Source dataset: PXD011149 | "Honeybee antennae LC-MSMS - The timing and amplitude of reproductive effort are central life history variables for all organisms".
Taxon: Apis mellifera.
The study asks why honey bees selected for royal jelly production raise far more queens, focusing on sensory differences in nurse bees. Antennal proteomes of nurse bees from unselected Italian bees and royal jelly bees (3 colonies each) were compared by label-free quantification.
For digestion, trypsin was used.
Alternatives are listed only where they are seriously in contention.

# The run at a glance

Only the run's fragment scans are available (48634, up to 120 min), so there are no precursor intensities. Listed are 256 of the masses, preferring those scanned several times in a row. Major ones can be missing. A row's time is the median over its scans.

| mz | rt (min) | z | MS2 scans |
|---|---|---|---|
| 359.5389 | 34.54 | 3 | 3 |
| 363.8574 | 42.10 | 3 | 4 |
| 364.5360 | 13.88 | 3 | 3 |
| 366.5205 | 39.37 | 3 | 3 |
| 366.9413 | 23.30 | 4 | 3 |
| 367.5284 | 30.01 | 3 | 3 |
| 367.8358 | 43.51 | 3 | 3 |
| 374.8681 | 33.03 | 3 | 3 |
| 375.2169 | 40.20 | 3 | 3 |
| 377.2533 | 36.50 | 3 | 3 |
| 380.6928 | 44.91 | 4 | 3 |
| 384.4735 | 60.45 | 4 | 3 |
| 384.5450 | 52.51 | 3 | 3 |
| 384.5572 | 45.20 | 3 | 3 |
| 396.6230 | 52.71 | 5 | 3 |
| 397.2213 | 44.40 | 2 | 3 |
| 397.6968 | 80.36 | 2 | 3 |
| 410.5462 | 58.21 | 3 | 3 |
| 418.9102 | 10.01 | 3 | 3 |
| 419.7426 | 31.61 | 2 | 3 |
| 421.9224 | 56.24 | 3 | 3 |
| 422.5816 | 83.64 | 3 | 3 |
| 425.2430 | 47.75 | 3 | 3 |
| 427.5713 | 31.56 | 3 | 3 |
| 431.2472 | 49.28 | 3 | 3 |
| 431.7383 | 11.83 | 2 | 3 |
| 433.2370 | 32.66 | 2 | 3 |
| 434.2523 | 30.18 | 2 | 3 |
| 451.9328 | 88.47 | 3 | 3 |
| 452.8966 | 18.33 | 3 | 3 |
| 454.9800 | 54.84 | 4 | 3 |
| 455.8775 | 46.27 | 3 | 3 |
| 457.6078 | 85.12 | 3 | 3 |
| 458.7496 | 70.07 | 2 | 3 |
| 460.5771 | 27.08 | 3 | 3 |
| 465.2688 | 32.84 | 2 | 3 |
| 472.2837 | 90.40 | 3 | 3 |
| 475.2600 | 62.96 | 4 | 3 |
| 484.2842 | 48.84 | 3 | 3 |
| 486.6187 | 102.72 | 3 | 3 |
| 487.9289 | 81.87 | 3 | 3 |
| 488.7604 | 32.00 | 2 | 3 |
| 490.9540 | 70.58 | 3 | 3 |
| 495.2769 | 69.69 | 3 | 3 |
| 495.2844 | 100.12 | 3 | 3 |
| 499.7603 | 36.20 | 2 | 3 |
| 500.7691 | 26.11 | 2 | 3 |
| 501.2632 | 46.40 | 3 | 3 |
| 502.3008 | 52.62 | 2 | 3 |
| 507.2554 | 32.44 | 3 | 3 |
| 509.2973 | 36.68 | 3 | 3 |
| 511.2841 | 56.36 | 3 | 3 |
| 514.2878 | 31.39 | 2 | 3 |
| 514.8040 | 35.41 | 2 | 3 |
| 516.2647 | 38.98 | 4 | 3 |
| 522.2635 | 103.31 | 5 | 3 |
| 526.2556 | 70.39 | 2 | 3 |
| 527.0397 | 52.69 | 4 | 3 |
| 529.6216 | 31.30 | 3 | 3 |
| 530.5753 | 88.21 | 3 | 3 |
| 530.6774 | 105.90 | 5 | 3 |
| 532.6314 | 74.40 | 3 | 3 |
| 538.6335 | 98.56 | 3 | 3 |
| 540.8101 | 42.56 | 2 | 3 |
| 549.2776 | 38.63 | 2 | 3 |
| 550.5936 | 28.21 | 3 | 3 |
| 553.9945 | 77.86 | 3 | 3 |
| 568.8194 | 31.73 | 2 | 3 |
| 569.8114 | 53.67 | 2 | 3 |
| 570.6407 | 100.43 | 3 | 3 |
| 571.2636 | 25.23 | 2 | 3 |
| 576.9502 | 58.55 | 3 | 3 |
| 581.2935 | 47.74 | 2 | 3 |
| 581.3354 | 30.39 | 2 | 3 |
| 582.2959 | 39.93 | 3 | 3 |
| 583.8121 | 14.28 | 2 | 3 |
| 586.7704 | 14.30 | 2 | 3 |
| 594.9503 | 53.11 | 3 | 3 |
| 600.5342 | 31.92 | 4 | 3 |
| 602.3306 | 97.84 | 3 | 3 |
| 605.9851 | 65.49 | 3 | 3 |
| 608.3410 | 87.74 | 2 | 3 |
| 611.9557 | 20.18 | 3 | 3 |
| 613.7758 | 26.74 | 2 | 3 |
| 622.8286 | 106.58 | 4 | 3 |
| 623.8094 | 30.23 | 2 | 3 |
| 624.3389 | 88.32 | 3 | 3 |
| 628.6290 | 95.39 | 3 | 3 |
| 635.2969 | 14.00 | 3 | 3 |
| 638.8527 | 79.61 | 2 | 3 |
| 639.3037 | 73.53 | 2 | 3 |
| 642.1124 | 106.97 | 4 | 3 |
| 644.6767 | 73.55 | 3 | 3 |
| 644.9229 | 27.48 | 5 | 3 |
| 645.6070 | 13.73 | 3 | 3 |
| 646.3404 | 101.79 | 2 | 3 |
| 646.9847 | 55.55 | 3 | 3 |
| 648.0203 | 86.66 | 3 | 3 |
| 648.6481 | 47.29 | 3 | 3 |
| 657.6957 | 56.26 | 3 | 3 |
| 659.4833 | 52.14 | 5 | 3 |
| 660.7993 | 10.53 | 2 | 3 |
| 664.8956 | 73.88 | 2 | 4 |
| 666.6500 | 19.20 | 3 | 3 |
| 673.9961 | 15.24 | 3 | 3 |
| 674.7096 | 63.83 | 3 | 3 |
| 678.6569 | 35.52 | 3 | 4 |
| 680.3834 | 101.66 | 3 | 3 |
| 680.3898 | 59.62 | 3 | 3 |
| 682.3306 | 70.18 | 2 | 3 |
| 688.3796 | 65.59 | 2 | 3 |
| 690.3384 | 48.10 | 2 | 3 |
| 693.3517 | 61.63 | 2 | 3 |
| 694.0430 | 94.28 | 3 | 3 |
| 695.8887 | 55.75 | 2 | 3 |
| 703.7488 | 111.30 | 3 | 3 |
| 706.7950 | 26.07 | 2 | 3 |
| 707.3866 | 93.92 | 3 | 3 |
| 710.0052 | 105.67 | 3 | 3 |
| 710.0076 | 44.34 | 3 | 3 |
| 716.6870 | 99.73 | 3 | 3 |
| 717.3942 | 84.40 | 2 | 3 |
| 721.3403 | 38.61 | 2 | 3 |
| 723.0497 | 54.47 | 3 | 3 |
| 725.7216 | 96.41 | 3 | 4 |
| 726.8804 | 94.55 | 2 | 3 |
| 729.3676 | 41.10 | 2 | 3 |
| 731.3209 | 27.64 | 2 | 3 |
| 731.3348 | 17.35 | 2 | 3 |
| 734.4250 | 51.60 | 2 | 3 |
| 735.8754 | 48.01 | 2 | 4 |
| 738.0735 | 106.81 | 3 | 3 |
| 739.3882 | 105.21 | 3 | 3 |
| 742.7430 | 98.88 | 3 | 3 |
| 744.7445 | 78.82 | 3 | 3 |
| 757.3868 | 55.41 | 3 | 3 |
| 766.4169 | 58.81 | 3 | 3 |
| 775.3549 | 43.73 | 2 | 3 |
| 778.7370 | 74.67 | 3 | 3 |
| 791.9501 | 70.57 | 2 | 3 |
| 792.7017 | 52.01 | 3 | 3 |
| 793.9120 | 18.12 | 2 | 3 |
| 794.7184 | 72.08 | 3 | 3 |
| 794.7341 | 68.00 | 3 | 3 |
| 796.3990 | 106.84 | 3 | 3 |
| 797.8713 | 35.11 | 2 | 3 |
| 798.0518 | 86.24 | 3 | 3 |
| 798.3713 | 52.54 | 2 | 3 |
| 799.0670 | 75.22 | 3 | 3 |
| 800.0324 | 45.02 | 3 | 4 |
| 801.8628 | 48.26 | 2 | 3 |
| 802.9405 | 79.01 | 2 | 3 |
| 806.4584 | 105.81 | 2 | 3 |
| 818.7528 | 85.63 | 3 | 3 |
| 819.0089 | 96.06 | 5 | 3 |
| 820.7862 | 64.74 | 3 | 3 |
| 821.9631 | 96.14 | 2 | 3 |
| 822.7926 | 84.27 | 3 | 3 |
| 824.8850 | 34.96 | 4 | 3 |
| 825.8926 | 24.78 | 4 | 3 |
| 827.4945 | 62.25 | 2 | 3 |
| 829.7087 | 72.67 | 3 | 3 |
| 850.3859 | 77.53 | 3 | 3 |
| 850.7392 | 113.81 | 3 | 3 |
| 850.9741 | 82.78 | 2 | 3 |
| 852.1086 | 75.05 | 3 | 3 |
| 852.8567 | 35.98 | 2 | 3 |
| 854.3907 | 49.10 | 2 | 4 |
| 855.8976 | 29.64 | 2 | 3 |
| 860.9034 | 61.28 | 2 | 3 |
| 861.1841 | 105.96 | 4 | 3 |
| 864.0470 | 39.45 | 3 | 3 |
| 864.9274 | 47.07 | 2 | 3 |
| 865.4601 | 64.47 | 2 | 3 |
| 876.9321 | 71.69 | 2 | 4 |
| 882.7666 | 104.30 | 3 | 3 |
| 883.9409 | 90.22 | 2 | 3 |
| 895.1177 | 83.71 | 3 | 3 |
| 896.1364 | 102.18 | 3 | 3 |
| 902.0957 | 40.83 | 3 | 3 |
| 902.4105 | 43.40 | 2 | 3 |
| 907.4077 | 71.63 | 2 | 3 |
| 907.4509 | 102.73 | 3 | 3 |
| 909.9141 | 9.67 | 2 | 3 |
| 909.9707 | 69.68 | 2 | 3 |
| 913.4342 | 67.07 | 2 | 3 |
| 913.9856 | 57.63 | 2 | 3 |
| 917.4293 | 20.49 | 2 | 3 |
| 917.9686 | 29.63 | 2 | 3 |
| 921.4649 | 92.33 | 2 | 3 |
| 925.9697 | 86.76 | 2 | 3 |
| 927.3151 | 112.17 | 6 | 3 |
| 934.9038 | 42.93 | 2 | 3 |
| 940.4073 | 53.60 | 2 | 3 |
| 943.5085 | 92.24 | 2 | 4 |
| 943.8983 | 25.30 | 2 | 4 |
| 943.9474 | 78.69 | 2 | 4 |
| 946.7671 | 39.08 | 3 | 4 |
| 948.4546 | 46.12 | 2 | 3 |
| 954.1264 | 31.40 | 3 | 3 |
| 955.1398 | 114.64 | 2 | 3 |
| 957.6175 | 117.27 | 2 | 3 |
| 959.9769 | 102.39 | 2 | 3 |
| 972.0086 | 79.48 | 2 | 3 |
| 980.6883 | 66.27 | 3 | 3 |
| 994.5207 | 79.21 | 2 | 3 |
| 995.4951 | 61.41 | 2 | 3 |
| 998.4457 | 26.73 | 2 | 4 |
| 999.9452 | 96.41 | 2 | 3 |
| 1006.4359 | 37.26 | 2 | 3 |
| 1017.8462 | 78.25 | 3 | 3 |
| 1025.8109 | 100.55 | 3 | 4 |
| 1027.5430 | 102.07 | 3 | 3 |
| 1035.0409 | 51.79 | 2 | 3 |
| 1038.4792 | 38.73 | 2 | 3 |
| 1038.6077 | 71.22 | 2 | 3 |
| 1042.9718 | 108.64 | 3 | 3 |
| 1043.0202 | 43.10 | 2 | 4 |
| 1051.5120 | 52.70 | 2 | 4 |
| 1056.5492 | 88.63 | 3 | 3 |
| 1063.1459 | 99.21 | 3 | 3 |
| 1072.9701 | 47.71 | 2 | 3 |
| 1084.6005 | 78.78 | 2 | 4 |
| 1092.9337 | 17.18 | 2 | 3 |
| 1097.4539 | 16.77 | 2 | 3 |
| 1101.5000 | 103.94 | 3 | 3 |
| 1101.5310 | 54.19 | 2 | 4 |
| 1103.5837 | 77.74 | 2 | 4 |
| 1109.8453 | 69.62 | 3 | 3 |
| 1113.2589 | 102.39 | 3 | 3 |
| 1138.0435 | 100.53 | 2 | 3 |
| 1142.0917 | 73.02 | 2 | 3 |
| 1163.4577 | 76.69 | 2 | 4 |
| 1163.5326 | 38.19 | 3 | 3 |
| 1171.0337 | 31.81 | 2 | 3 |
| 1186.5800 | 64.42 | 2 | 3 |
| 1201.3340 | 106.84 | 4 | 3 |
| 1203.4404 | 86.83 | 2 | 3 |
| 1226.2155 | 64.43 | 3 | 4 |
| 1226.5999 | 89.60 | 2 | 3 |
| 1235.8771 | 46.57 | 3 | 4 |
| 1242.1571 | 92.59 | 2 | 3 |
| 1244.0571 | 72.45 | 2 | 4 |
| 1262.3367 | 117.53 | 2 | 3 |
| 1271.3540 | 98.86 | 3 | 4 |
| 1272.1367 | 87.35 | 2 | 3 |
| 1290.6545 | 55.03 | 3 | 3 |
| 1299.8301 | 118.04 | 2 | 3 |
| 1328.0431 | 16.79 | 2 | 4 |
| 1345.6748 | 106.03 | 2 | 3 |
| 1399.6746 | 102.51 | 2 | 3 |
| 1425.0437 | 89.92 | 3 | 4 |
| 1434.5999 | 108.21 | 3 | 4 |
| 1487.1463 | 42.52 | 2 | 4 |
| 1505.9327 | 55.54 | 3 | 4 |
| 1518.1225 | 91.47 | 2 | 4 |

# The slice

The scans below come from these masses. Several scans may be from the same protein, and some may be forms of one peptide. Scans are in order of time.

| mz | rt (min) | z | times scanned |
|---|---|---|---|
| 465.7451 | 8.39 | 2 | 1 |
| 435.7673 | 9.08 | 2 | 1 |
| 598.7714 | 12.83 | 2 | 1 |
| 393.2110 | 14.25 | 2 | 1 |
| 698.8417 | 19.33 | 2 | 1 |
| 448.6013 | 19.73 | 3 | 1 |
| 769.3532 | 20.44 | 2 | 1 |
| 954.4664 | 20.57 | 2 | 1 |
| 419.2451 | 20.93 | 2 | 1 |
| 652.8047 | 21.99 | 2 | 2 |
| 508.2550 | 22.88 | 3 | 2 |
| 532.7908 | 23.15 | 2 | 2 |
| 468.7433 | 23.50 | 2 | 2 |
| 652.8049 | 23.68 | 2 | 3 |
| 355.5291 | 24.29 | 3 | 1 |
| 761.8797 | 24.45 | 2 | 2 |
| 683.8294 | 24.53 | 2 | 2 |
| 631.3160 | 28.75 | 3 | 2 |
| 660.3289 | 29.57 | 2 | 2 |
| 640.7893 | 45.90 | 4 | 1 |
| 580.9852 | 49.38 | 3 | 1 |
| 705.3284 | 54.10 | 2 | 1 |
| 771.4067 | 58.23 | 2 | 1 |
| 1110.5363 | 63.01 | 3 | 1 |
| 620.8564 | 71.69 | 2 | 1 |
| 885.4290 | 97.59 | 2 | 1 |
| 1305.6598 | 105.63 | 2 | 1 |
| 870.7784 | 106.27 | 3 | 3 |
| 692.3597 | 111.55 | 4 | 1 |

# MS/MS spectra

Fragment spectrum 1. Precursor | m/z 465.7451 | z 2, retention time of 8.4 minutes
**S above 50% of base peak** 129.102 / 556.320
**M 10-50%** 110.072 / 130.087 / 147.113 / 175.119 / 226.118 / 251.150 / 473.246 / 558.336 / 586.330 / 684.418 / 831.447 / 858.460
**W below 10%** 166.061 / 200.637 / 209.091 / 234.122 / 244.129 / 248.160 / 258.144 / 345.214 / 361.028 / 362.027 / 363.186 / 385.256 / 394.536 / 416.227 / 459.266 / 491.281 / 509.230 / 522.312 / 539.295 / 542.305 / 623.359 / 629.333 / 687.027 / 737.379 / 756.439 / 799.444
Interpreted peaks:
175.12	y(1)
459.27	y(4)
556.32	y(5)
684.42	y(6)
799.44	y(7)
539.30	y(5)-NH3
Potential peptides: {"MDKPGVQR": "99%"}

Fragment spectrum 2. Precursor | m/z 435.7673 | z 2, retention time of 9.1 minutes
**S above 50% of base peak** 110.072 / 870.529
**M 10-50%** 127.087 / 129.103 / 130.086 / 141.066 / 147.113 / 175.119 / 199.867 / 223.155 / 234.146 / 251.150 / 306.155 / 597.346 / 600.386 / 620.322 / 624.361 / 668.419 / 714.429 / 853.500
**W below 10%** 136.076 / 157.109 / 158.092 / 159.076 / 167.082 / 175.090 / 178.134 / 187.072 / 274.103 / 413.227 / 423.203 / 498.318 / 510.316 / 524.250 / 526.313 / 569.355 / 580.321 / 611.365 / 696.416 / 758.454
Interpreted peaks:
175.12	y(1)
600.39	y(6)
714.43	y(7)
413.23	b(4)
526.31	b(5)
597.35	b(6)
696.42	b(7)
157.11	y(1)-H2O
158.09	y(1)-NH3
580.32	b(6)-NH3
498.32	a(5)
569.36	a(6)
668.42	a(7)
870.53	prec
Potential peptides: {"RNAAIAVR": "99%"}

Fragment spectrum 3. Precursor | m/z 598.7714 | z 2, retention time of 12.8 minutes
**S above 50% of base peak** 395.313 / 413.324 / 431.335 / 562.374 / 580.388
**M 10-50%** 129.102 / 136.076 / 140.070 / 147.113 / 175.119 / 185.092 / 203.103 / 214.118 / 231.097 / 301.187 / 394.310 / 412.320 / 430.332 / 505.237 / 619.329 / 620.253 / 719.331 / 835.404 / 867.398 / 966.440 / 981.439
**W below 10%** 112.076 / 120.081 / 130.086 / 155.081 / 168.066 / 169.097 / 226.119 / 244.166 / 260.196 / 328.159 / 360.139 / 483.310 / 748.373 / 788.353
Interpreted peaks:
147.11	y(1)
260.20	y(2)
619.33	y(5)
748.37	y(6)
835.40	y(7)
966.44	y(8)
231.10	b(2)
129.10	y(1)-H2O
130.09	y(1)-NH3
203.10	a(2)
Potential peptides: {"TEMSETEEIK": "99%"}

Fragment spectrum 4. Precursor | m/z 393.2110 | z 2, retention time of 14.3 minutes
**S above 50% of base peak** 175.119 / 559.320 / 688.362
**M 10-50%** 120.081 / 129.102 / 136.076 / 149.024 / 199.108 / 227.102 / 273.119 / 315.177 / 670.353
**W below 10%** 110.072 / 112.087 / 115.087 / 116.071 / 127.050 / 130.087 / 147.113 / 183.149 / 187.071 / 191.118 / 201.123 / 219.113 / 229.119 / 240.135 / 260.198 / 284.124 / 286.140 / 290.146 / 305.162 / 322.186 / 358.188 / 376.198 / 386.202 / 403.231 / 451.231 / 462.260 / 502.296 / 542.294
Interpreted peaks:
175.12	y(1)
290.15	y(2)
403.23	y(3)
502.30	y(4)
559.32	y(5)
688.36	y(6)
227.10	b(2)
284.12	b(3)
273.12	y(2)-NH3
386.20	y(3)-NH3
542.29	y(5)-NH3
670.35	y(6)-H2O
199.11	a(2)
187.07	internal EG
201.12	internal LD-CO
229.12	internal LD
286.14	internal EGV
112.09	immonium R-NH3
Potential peptides: {"PEGVLDR": "99%"}

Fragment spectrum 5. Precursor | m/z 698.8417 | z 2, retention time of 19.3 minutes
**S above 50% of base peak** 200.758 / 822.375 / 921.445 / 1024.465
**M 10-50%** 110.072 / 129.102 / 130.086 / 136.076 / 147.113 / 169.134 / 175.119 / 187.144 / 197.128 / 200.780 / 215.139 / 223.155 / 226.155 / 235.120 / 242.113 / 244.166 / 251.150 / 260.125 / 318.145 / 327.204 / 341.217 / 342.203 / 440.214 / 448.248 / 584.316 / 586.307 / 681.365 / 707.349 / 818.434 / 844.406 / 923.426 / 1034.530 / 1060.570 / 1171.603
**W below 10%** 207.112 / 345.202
Interpreted peaks:
175.12	y(1)
448.25	y(4)
707.35	y(6)
822.38	y(7)
923.43	y(8)
1024.47	y(9)
260.13	b(3)
242.11	b(3)-H2O
Potential peptides: {"TGTLTTN(deam)QMSVSR": "99%"}

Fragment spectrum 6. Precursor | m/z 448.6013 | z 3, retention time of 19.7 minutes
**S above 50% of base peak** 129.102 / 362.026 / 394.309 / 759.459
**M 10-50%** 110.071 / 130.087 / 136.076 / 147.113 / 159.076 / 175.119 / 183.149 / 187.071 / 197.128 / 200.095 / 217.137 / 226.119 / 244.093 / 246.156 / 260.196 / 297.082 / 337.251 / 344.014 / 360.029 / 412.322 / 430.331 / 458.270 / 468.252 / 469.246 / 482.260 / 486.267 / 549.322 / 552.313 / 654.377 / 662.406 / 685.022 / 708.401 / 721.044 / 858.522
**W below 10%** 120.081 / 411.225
Interpreted peaks:
147.11	y(1)
260.20	y(2)
549.32	y(5)
662.41	y(6)
759.46	y(7)
858.52	y(8)
486.27	b(5)
130.09	y(1)-NH3
226.12	b(3)-H2O
468.25	b(5)-H2O
129.10	a(2)
458.27	a(5)
Potential peptides: {"VGSNKVPLTSTLK": "99%"}

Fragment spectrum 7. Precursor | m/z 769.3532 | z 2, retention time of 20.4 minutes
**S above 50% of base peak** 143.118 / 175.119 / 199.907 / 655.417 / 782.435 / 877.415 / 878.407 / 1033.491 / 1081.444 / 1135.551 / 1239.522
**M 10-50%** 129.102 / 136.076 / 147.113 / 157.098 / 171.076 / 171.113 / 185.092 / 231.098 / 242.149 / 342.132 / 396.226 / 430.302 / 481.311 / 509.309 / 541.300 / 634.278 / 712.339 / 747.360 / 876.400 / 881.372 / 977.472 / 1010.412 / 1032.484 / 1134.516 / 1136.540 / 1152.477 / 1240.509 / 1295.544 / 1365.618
Interpreted peaks:
175.12	y(1)
881.37	y(7)
1010.41	y(8)
1081.44	y(9)
1152.48	y(10)
1239.52	y(11)
185.09	b(2)
157.10	a(2)
Potential peptides: {"SPLSAAETC(cam)TQESR via the M+1 peak": "99%"}

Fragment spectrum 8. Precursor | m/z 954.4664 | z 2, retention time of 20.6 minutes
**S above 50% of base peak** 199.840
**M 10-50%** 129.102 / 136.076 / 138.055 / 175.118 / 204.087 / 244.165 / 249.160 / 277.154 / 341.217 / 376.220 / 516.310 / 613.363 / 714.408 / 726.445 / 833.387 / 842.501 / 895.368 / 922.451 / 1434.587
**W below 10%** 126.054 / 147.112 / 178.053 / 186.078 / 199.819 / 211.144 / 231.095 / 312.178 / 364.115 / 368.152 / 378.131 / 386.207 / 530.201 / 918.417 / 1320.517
Interpreted peaks:
147.11	y(1)
516.31	y(4)
613.36	y(5)
714.41	y(6)
842.50	y(7)
231.10	b(2)
378.13	b(3)
129.10	y(1)-H2O
530.20	b(5)-CH4SO
364.12	internal EM(ox)S
Potential peptides: {"TEM(ox)SETEEIKTPLQQK": "90%"}

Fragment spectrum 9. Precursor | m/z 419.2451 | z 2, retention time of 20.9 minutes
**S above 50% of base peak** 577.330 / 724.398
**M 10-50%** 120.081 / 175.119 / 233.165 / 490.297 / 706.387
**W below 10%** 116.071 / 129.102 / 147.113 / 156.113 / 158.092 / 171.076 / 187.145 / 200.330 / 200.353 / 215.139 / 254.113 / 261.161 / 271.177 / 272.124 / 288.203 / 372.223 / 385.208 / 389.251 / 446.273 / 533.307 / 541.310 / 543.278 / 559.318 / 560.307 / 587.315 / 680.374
Interpreted peaks:
175.12	y(1)
288.20	y(2)
389.25	y(3)
490.30	y(4)
577.33	y(5)
724.40	y(6)
261.16	b(2)
158.09	y(1)-NH3
271.18	y(2)-NH3
372.22	y(3)-NH3
559.32	y(5)-H2O
560.31	y(5)-NH3
706.39	y(6)-H2O
233.17	a(2)
187.15	internal TL-CO
215.14	internal TL
120.08	immonium F
Potential peptides: {"IFSTTLR": "99%"}

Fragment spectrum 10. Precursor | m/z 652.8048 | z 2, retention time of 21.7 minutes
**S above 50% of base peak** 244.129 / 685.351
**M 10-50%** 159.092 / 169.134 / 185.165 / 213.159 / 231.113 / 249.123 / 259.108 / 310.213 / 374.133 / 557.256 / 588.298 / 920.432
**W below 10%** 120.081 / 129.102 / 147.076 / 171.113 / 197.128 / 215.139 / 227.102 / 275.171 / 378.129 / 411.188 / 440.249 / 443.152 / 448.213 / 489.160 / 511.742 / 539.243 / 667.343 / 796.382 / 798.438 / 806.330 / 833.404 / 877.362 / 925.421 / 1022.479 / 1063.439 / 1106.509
Interpreted peaks:
275.17	y(2)
588.30	y(5)
685.35	y(6)
798.44	y(7)
129.10	y(1)-H2O
667.34	y(6)-H2O
259.11	b(2)-H2O
374.13	b(3)-H2O
489.16	b(4)-H2O
249.12	a(2)
378.13	internal FDD
411.19	internal PPSE
539.24	internal PPSEQ
120.08	immonium F
Potential peptides: {"EFDDLPPSEQK": "90%"}
Probable second peptide in the scan: LEWANEDGTDR/2 at m/z 653.29, with y(4) 448.21, y(7) 806.33, y(8) 877.36, y(9) 1063.44

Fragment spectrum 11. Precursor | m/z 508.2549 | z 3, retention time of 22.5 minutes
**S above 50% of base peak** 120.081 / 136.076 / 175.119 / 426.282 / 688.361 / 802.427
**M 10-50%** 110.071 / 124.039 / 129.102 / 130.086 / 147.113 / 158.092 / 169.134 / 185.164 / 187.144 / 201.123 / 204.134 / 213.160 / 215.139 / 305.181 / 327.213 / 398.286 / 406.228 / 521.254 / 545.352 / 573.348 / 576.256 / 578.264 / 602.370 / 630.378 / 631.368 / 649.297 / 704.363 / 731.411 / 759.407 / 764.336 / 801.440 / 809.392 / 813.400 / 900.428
Interpreted peaks:
147.11	y(1)
204.13	y(2)
305.18	y(3)
406.23	y(4)
521.25	y(5)
764.34	y(7)
327.21	b(3)
426.28	b(4)
573.35	b(5)
630.38	b(6)
759.41	b(7)
129.10	y(1)-H2O
130.09	y(1)-NH3
398.29	a(4)
545.35	a(5)
120.08	immonium F
Potential peptides: {"RIGVFGENEDTTGK": "99%"}

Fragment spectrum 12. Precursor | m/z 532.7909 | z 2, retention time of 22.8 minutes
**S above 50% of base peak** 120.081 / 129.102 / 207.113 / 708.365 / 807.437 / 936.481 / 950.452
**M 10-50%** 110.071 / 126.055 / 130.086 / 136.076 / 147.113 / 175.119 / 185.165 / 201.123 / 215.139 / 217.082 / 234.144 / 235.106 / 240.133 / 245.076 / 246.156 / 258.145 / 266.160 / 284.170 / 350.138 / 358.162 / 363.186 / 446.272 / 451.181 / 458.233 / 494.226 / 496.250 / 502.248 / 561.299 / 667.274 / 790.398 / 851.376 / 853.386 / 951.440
Interpreted peaks:
175.12	y(1)
246.16	y(2)
446.27	y(4)
561.30	y(5)
708.37	y(6)
807.44	y(7)
936.48	y(8)
258.15	b(2)
240.13	b(2)-H2O
120.08	immonium F
Potential peptides: {"KEVFDSIAR": "99%"}

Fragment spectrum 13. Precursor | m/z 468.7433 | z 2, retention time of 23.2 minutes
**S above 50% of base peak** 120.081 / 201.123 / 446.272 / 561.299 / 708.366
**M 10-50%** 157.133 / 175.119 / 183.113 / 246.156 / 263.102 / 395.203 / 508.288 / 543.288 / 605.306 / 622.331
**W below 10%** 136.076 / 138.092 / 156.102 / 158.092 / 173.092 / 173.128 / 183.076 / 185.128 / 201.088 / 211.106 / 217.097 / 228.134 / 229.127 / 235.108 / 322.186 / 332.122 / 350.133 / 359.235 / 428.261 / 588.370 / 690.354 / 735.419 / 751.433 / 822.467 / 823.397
Against scan 12, this peptide measures about 128.10 Da lighter. Recurring here: that scan's y(1), y(2), y(4), y(5) and y(6).
Interpreted peaks:
175.12	y(1)
246.16	y(2)
446.27	y(4)
561.30	y(5)
708.37	y(6)
158.09	y(1)-NH3
229.13	y(2)-NH3
428.26	y(4)-H2O
543.29	y(5)-H2O
690.35	y(6)-H2O
211.11	b(2)-H2O
201.12	a(2)
157.13	internal IA-CO
185.13	internal IA
235.11	internal FD-CO
263.10	internal FD
332.12	internal FDS-H2O
350.13	internal FDS
120.08	immonium F
Potential peptides: {"EVFDSIAR": "99%"}

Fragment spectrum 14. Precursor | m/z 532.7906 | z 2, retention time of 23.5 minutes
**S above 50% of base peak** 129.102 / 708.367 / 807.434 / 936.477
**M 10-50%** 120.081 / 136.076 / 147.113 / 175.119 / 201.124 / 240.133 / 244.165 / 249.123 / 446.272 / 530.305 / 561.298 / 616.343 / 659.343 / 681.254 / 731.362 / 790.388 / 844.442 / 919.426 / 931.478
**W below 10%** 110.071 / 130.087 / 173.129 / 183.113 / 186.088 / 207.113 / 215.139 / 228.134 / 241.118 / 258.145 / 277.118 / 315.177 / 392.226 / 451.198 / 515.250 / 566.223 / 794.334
The same precursor as scan 12. Recurring here: scan 12's b(2), y(1), y(4), y(5), y(6), y(7) and y(8).
Interpreted peaks:
175.12	y(1)
446.27	y(4)
561.30	y(5)
708.37	y(6)
807.43	y(7)
936.48	y(8)
258.15	b(2)
240.13	b(2)-H2O
241.12	b(2)-NH3
173.13	internal SI-CO
183.11	internal SI-H2O
201.12	internal SI
120.08	immonium F
Potential peptides: {"KEVFDSIAR": "99%"}

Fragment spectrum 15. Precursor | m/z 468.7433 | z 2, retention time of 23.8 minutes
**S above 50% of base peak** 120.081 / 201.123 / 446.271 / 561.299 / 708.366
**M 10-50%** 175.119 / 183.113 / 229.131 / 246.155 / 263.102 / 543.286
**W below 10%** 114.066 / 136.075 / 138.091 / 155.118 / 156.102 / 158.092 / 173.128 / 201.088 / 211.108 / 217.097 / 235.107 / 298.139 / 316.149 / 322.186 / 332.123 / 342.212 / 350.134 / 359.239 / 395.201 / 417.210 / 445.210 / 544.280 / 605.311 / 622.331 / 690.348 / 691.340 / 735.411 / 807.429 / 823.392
Same precursor as scan 13. Recurring here: that scan's y(1), y(2), y(4), y(5) and y(6).
Interpreted peaks:
175.12	y(1)
246.16	y(2)
359.24	y(3)
446.27	y(4)
561.30	y(5)
708.37	y(6)
807.43	y(7)
158.09	y(1)-NH3
229.13	y(2)-NH3
342.21	y(3)-NH3
543.29	y(5)-H2O
211.11	b(2)-H2O
201.12	a(2)
235.11	internal FD-CO
263.10	internal FD
298.14	internal DSI-H2O
316.15	internal DSI
332.12	internal FDS-H2O
350.13	internal FDS
120.08	immonium F
Potential peptides: {"EVFDSIAR": "99%"}

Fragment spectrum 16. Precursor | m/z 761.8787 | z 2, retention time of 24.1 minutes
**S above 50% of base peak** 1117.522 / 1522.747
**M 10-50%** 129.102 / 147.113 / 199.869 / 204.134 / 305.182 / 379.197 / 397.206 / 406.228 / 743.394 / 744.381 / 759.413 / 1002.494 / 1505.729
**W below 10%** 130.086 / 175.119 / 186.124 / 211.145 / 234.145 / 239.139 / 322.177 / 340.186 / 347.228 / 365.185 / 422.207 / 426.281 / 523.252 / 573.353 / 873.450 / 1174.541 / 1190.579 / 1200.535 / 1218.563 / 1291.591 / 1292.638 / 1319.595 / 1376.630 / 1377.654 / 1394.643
Same neutral mass as scan 11, in a different charge state, but 2 min later. Shared peaks include scan 11's b(4), b(5), b(7), y(1), y(2), y(3) and y(4).
Interpreted peaks:
147.11	y(1)
204.13	y(2)
305.18	y(3)
406.23	y(4)
426.28	b(4)
573.35	b(5)
759.41	b(7)
873.45	b(8)
1002.49	b(9)
1117.52	b(10)
1218.56	b(11)
1376.63	b(13)
129.10	y(1)-H2O
130.09	y(1)-NH3
186.12	y(2)-H2O
1190.58	a(11)
1522.75	prec
Potential peptides: {"RIGVFGENEDTTGK": "99%"}

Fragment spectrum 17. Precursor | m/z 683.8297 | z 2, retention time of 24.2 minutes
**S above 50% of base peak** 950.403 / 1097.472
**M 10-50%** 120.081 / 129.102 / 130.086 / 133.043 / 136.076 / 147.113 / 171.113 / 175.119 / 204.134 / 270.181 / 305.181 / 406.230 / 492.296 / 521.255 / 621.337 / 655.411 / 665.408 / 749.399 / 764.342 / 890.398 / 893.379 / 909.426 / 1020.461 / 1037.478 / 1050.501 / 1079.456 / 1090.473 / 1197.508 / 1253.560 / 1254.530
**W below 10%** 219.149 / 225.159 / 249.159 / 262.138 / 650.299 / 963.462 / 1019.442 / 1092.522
Relative to scan 16, the neutral mass is about 156.10 Da lighter. The peaks in common include that scan's y(1), y(2), y(3) and y(4). Shifted by that mass: scan 16's b(4) to 270.18 (b(3) here).
Interpreted peaks:
147.11	y(1)
204.13	y(2)
305.18	y(3)
406.23	y(4)
521.26	y(5)
650.30	y(6)
764.34	y(7)
893.38	y(8)
950.40	y(9)
1097.47	y(10)
1253.56	y(12)
171.11	b(2)
270.18	b(3)
129.10	y(1)-H2O
130.09	y(1)-NH3
1079.46	y(10)-H2O
120.08	immonium F
Potential peptides: {"IGVFGENEDTTGK": "99%"}
Probable second peptide in the scan: IGC(cam)QC(cam)QEGFLR/2 at m/z 684.31, with y(1) 175.12, y(5) 621.34, y(7) 909.43, y(8) 1037.48, y(9) 1197.51, y(10) 1254.53

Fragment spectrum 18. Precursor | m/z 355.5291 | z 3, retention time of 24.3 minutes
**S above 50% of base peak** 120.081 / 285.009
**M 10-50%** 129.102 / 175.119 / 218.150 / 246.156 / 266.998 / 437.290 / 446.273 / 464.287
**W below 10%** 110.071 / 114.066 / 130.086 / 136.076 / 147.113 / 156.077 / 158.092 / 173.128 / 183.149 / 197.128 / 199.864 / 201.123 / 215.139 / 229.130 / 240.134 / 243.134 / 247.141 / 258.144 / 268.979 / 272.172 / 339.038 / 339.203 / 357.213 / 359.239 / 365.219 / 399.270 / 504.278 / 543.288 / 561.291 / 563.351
The same neutral mass as scan 14, in a different charge state. Recurring here: scan 14's b(2), y(1) and y(4).
Interpreted peaks:
175.12	y(1)
246.16	y(2)
359.24	y(3)
446.27	y(4)
258.14	b(2)
357.21	b(3)
504.28	b(4)
158.09	y(1)-NH3
229.13	y(2)-NH3
543.29	y(5)-H2O
240.13	b(2)-H2O
339.20	b(3)-H2O
173.13	internal SI-CO
201.12	internal SI
247.14	internal VF
120.08	immonium F
Potential peptides: {"KEVFDSIAR": "99%"}

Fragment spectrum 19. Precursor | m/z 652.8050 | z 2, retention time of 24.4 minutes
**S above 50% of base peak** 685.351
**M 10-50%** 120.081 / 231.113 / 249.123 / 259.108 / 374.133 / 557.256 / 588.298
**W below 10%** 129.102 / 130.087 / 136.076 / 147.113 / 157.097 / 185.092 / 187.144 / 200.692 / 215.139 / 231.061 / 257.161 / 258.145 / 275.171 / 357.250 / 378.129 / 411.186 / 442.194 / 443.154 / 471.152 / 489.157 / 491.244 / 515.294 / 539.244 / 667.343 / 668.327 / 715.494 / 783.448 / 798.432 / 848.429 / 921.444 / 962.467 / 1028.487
The same precursor as scan 10, but 3 min later. The peaks in common include scan 10's y(2), y(5), y(6) and y(7).
Interpreted peaks:
147.11	y(1)
275.17	y(2)
491.24	y(4)
588.30	y(5)
685.35	y(6)
798.43	y(7)
1028.49	y(9)
129.10	y(1)-H2O
130.09	y(1)-NH3
257.16	y(2)-H2O
258.15	y(2)-NH3
667.34	y(6)-H2O
668.33	y(6)-NH3
259.11	b(2)-H2O
374.13	b(3)-H2O
489.16	b(4)-H2O
249.12	a(2)
157.10	internal PS-CO
185.09	internal PS
231.06	internal DD
378.13	internal FDD
411.19	internal PPSE
442.19	internal PSEQ
539.24	internal PPSEQ
120.08	immonium F
Potential peptides: {"EFDDLPPSEQK": "99%"}

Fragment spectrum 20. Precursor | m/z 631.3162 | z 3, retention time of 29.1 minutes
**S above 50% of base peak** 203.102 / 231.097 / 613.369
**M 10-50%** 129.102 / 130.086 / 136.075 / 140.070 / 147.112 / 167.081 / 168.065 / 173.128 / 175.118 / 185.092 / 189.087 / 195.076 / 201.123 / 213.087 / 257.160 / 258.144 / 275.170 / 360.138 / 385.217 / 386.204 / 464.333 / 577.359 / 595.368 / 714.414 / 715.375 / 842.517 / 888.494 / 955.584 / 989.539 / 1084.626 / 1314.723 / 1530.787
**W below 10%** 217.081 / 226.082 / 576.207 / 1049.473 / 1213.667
Compared with scan 8, this peptide measures about 15.99 Da lighter. Recurring here: that scan's b(2), y(1), y(5), y(6) and y(7).
Interpreted peaks:
147.11	y(1)
275.17	y(2)
613.37	y(5)
714.41	y(6)
842.52	y(7)
955.58	y(8)
1084.63	y(9)
1213.67	y(10)
1314.72	y(11)
1530.79	y(13)
231.10	b(2)
129.10	y(1)-H2O
130.09	y(1)-NH3
257.16	y(2)-H2O
258.14	y(2)-NH3
385.22	y(3)-H2O
386.20	y(3)-NH3
213.09	b(2)-H2O
203.10	a(2)
189.09	internal SE-CO
217.08	internal SE
360.14	internal ETE
Potential peptides: {"TEMSETEEIKTPLQQK": "99%"}

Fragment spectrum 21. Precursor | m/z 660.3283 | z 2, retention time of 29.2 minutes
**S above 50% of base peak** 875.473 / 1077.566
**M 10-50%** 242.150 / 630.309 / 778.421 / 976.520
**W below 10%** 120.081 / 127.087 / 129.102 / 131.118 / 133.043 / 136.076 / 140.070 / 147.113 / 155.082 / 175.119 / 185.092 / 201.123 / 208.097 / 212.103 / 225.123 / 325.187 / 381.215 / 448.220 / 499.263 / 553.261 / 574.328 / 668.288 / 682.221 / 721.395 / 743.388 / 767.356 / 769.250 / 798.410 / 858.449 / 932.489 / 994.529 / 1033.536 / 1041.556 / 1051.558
Interpreted peaks:
147.11	y(1)
630.31	y(6)
743.39	y(7)
448.22	b(4)
129.10	y(1)-H2O
136.08	immonium Y
Potential peptides: {"YGLNELPAEEGK": "90%"}
Probable second peptide in the scan: IQTTPGFANTLR/2 at m/z 659.86, with y(1) 175.12, b(2) 242.15, y(5) 574.33, y(6) 721.40, y(7) 778.42, y(8) 875.47, y(9) 976.52, y(10) 1077.57

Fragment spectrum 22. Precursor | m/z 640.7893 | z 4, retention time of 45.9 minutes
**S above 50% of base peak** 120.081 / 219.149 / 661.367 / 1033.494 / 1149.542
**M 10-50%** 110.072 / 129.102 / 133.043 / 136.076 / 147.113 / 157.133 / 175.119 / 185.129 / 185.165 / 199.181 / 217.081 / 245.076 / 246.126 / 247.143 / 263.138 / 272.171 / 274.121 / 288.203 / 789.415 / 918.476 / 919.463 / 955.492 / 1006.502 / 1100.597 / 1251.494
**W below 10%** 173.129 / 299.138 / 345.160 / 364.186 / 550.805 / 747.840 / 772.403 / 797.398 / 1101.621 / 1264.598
Interpreted peaks:
147.11	y(1)
1251.49	y(11)
274.12	b(2)
345.16	b(3)
129.10	y(1)-H2O
133.04	a(1)
246.13	a(2)
110.07	immonium H
Potential peptides: {"C(cam)LALATADHPMKPDDMDLDDSTK": "60%"}

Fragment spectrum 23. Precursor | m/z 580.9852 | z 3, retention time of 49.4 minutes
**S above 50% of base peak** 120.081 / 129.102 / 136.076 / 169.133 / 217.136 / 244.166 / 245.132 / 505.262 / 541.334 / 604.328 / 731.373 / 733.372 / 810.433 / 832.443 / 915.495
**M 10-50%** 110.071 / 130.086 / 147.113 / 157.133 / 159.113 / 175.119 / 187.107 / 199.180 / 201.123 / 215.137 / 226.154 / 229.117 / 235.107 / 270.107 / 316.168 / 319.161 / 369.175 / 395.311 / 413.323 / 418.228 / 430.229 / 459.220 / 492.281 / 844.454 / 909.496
Interpreted peaks:
147.11	y(1)
319.16	y(3)
418.23	y(4)
505.26	y(5)
604.33	y(6)
733.37	y(7)
832.44	y(8)
541.33	b(5)
810.43	b(8)
909.50	b(9)
129.10	y(1)-H2O
130.09	y(1)-NH3
270.11	internal PGD
369.18	internal VPGD
Potential peptides: {"AKEIVPGDVVEVSVGDK": "99%"}

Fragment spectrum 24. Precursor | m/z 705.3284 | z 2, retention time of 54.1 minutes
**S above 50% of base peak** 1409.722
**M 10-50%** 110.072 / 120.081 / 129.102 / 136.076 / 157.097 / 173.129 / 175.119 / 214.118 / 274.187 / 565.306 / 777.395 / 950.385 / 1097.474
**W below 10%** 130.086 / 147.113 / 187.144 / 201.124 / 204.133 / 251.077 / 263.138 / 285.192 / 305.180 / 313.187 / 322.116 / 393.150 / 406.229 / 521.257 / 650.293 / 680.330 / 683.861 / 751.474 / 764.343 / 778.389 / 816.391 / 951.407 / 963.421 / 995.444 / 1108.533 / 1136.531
Compared with scan 17, the neutral mass is about 43.00 Da heavier. The peaks in common include scan 17's y(1), y(2), y(3), y(4), y(5), y(6), y(7) and y(10). Shifted by that mass: scan 17's b(3) to 313.19.
Interpreted peaks:
147.11	y(1)
204.13	y(2)
305.18	y(3)
406.23	y(4)
521.26	y(5)
650.29	y(6)
764.34	y(7)
1097.47	y(10)
157.10	b(1)
214.12	b(2)
313.19	b(3)
130.09	y(1)-NH3
129.10	a(1)
285.19	a(3)
120.08	immonium F
Potential peptides: {"(carb)-IGVFGENEDTTGK": "90%"}

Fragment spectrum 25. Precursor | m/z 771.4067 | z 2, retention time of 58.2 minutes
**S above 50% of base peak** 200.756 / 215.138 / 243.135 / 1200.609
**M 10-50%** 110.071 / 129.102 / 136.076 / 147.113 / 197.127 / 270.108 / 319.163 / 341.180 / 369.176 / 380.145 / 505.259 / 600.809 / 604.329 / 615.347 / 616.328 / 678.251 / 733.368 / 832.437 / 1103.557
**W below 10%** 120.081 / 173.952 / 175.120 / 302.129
Compared with scan 23, the neutral mass is about 199.13 Da lighter. Shared peaks include scan 23's y(1), y(3), y(5), y(6), y(7) and y(8).
Interpreted peaks:
147.11	y(1)
319.16	y(3)
505.26	y(5)
604.33	y(6)
733.37	y(7)
832.44	y(8)
1103.56	y(11)
1200.61	y(12)
600.81	y(12)++
243.14	b(2)
129.10	y(1)-H2O
302.13	y(3)-NH3
215.14	a(2)
197.13	internal VP
270.11	internal PGD
369.18	internal VPGD
Potential peptides: {"EIVPGDVVEVSVGDK": "99%"}

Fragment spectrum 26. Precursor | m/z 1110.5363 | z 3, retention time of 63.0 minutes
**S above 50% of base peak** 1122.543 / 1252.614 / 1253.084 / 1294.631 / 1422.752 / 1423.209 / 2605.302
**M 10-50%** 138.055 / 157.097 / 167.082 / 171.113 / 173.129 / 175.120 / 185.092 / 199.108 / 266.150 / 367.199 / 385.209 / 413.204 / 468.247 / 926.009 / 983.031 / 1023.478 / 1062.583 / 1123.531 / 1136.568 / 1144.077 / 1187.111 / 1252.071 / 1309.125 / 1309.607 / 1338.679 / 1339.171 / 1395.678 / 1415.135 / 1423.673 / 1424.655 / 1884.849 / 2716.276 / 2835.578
Interpreted peaks:
175.12	y(1)
1023.48	y(9)
1136.57	y(10)
1294.63	y(12)
1395.68	y(13)
1252.07	y(23)++
1423.67	y(26)++
385.21	b(4)
1415.14	y(26)-NH3++
367.20	b(4)-H2O
173.13	a(2)
Potential peptides: {"SLPSVETLGC(cam)TSVIC(cam)SDKTGTLTTNQMSVSR": "90%"}

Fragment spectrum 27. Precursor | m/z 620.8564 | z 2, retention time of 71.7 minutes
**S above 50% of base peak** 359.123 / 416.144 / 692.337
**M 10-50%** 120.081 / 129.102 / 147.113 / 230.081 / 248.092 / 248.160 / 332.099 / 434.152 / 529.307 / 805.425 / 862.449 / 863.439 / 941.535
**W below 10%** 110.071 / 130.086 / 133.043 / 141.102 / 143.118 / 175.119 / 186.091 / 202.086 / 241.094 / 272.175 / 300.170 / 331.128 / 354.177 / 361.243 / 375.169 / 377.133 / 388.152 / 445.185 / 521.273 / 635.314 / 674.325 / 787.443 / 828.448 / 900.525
Interpreted peaks:
175.12	y(1)
529.31	y(5)
828.45	y(8)
941.54	y(9)
300.17	b(2)
272.18	a(2)
Potential peptides: {"LWLALDPVASR": "90%"}

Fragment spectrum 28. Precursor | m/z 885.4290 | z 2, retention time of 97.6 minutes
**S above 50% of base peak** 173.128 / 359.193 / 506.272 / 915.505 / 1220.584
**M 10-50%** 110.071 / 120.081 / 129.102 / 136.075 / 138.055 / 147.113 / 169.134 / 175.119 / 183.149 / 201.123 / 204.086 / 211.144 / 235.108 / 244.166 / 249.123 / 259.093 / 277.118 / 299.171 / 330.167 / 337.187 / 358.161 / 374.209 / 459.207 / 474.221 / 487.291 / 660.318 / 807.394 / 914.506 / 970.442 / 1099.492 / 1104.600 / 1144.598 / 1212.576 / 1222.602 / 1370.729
Interpreted peaks:
147.11	y(1)
359.19	y(3)
474.22	y(4)
660.32	y(6)
807.39	y(7)
970.44	y(8)
1099.49	y(9)
1212.58	y(10)
201.12	b(2)
330.17	b(3)
459.21	b(4)
129.10	y(1)-H2O
173.13	a(2)
358.16	internal VEE
120.08	immonium F
136.08	immonium Y
Potential peptides: {"TVEEVLEYFSVDPDK": "99%"}

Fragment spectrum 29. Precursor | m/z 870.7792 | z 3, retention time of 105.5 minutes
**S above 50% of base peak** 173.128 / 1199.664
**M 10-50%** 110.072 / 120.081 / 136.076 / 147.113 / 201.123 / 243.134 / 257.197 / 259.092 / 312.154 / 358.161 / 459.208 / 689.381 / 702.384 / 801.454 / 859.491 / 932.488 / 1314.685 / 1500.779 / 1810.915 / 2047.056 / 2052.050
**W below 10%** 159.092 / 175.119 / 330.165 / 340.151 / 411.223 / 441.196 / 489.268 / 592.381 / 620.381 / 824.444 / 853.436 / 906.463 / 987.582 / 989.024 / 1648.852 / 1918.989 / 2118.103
Against scan 28, this peptide measures about 840.47 Da heavier. Shared peaks include scan 28's b(2), b(3), b(4) and y(1). Shifted by that mass: that scan's y(3) to 1199.66 (y(11) here), y(4) to 1314.69 (y(12) here), y(6) to 1500.78 (y(14) here), y(8) to 1810.92 (y(16) here).
Interpreted peaks:
147.11	y(1)
489.27	y(4)
689.38	y(6)
859.49	y(8)
987.58	y(9)
1199.66	y(11)
1314.69	y(12)
1500.78	y(14)
1810.92	y(16)
201.12	b(2)
330.17	b(3)
459.21	b(4)
312.15	b(3)-H2O
441.20	b(4)-H2O
173.13	a(2)
243.13	internal LE
259.09	internal EE
340.15	internal VEE-H2O
358.16	internal VEE
120.08	immonium F
136.08	immonium Y
Potential peptides: {"TVEEVLEYFSVDPDKGLSIDQVK": "99%"}

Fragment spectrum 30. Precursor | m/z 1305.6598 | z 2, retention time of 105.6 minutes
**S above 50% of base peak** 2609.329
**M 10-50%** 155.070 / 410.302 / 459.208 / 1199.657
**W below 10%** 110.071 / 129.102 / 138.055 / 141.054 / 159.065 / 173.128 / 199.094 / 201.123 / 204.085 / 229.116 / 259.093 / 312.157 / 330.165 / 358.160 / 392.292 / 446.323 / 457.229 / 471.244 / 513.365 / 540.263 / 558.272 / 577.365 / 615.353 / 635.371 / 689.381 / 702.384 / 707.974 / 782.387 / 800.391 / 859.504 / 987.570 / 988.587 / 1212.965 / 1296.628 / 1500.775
The same neutral mass as scan 29, in a different charge state and at about the same time. Shared peaks include scan 29's b(2), b(3), b(4), y(6), y(8), y(9), y(11) and y(14).
Interpreted peaks:
689.38	y(6)
859.50	y(8)
987.57	y(9)
1199.66	y(11)
1500.78	y(14)
201.12	b(2)
330.17	b(3)
459.21	b(4)
558.27	b(5)
800.39	b(7)
1296.63	b(11)
129.10	y(1)-H2O
312.16	b(3)-H2O
540.26	b(5)-H2O
782.39	b(7)-H2O
173.13	a(2)
358.16	internal VEE
457.23	internal VEEV
471.24	internal EEVL
Potential peptides: {"TVEEVLEYFSVDPDKGLSIDQVK": "99%"}

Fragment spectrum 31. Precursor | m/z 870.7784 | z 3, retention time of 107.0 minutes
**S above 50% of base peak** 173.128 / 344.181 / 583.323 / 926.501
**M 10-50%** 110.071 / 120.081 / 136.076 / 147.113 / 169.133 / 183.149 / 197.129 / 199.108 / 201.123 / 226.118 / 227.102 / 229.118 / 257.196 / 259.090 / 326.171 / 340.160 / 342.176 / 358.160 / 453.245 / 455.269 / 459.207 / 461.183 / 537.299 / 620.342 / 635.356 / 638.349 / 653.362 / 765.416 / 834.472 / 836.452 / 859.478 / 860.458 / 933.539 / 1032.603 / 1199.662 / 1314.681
Same precursor as scan 29. Recurring here: scan 29's b(2), b(4), y(1), y(8), y(11) and y(12).
Interpreted peaks:
147.11	y(1)
859.48	y(8)
1199.66	y(11)
1314.68	y(12)
201.12	b(2)
459.21	b(4)
173.13	a(2)
358.16	internal VEE
120.08	immonium F
136.08	immonium Y
Potential peptides: {"TVEEVLEYFSVDPDKGLSIDQVK": "90%"}

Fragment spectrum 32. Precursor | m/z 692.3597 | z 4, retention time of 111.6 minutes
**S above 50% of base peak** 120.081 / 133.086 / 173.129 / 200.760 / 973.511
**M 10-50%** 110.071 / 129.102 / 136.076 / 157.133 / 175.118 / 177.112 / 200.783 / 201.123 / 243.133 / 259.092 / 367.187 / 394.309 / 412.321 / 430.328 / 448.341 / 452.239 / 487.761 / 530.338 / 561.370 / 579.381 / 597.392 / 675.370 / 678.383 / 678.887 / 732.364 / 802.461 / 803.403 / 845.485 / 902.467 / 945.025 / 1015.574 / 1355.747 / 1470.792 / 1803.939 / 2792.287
Compared with scan 29, the neutral mass is about 156.09 Da heavier. Recurring here: that scan's b(2). Shifted by that mass: that scan's y(6) to 845.49 (y(7) here), y(8) to 1015.57 (y(9) here), y(11) to 1355.75 (y(12) here), y(12) to 1470.79 (y(13) here).
Interpreted peaks:
175.12	y(1)
530.34	y(4)
845.49	y(7)
1015.57	y(9)
1355.75	y(12)
678.38	y(12)++
1470.79	y(13)
1803.94	y(16)
902.47	y(16)++
201.12	b(2)
173.13	a(2)
120.08	immonium F
136.08	immonium Y
Potential peptides: {"TVEEVLEYFSVDPDKGLSIDQVKR": "90%"}

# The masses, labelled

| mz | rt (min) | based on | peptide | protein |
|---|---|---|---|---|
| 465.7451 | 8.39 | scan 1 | MDKPGVQR | Calcium-transporting ATPase (A0A7M7ILF2) |
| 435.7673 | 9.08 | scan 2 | RNAAIAVR | Calcium-transporting ATPase (A0A7M7ILF2) |
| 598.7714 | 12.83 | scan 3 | TEMSETEEIK | Calcium-transporting ATPase (A0A7M7ILF2) |
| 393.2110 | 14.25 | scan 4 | PEGVLDR | Calcium-transporting ATPase (A0A7M7ILF2) |
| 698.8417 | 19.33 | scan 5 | TGTLTTN(deam)QMSVSR | Calcium-transporting ATPase (A0A7M7ILF2) |
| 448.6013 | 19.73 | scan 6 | VGSNKVPLTSTLK | Calcium-transporting ATPase (A0A7M7ILF2) |
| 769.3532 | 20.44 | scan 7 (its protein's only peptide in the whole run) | SPLSAAETC(cam)TQESR via the M+1 peak | Uncharacterized protein LOC100577283 isoform X1 (A0A7M7MMK7) (rests on one peptide) |
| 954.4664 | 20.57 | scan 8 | TEM(ox)SETEEIKTPLQQK | Calcium-transporting ATPase (A0A7M7ILF2) |
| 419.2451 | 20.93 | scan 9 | IFSTTLR | Calcium-transporting ATPase (A0A7M7ILF2) |
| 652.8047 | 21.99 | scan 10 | EFDDLPPSEQK | Calcium-transporting ATPase (A0A7M7ILF2) |
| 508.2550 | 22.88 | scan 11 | RIGVFGENEDTTGK | Calcium-transporting ATPase (A0A7M7ILF2) |
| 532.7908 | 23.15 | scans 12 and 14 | KEVFDSIAR | Calcium-transporting ATPase (A0A7M7ILF2) |
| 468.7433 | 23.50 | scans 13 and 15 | EVFDSIAR | Calcium-transporting ATPase (A0A7M7ILF2) |
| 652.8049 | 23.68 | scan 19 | EFDDLPPSEQK | Calcium-transporting ATPase (A0A7M7ILF2) |
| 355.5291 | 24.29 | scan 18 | KEVFDSIAR | Calcium-transporting ATPase (A0A7M7ILF2) |
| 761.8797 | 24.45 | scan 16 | RIGVFGENEDTTGK | Calcium-transporting ATPase (A0A7M7ILF2) |
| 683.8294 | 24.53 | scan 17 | IGVFGENEDTTGK | Calcium-transporting ATPase (A0A7M7ILF2) |
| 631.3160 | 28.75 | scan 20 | TEMSETEEIKTPLQQK | Calcium-transporting ATPase (A0A7M7ILF2) |
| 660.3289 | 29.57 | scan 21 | YGLNELPAEEGK | Calcium-transporting ATPase (A0A7M7ILF2) |
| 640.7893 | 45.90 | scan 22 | C(cam)LALATADHPMKPDDMDLDDSTK (uncertain) | Calcium-transporting ATPase (A0A7M7ILF2), if the peptide is right |
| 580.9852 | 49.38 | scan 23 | AKEIVPGDVVEVSVGDK | Calcium-transporting ATPase (A0A7M7ILF2) |
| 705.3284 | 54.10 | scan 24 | (carb)-IGVFGENEDTTGK | Calcium-transporting ATPase (A0A7M7ILF2) |
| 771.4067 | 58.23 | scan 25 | EIVPGDVVEVSVGDK | Calcium-transporting ATPase (A0A7M7ILF2) |
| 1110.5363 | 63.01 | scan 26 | SLPSVETLGC(cam)TSVIC(cam)SDKTGTLTTNQMSVSR | Calcium-transporting ATPase (A0A7M7ILF2) |
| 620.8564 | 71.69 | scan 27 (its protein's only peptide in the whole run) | LWLALDPVASR | Uncharacterized protein LOC100577283 isoform X1 (A0A7M7MMK7) (rests on one peptide) |
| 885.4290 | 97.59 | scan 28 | TVEEVLEYFSVDPDK | Calcium-transporting ATPase (A0A7M7ILF2) |
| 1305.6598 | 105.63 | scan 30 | TVEEVLEYFSVDPDKGLSIDQVK | Calcium-transporting ATPase (A0A7M7ILF2) |
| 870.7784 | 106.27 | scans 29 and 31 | TVEEVLEYFSVDPDKGLSIDQVK | Calcium-transporting ATPase (A0A7M7ILF2) |
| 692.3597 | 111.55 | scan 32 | TVEEVLEYFSVDPDKGLSIDQVKR | Calcium-transporting ATPase (A0A7M7ILF2) |

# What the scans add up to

- Scans 1, 2, 3, 4, 5, 6, 8, 9, 10, 11, 12, 13, 14, 15, 16, 17, 18, 19, 20, 21, 23, 24, 25, 26, 28, 29, 30, 31 and 32: 20 peptides of Calcium-transporting ATPase (410371, A0A7M7ILF2). These scans cover residues 8-31, 36-47, 132-139, 142-158, 168-174, 237-252, 335-365, 465-472, 518-524, 530-542, 605-613, 638-651 and 657-667 of its 1003 residues. Scan 22 may belong here too.
- Scans 7 and 27: 2 peptides of Uncharacterized protein LOC100577283 isoform X1 (LOC100577283, A0A7M7MMK7). These scans cover residues 149-162 and 271-281 of its 575 residues.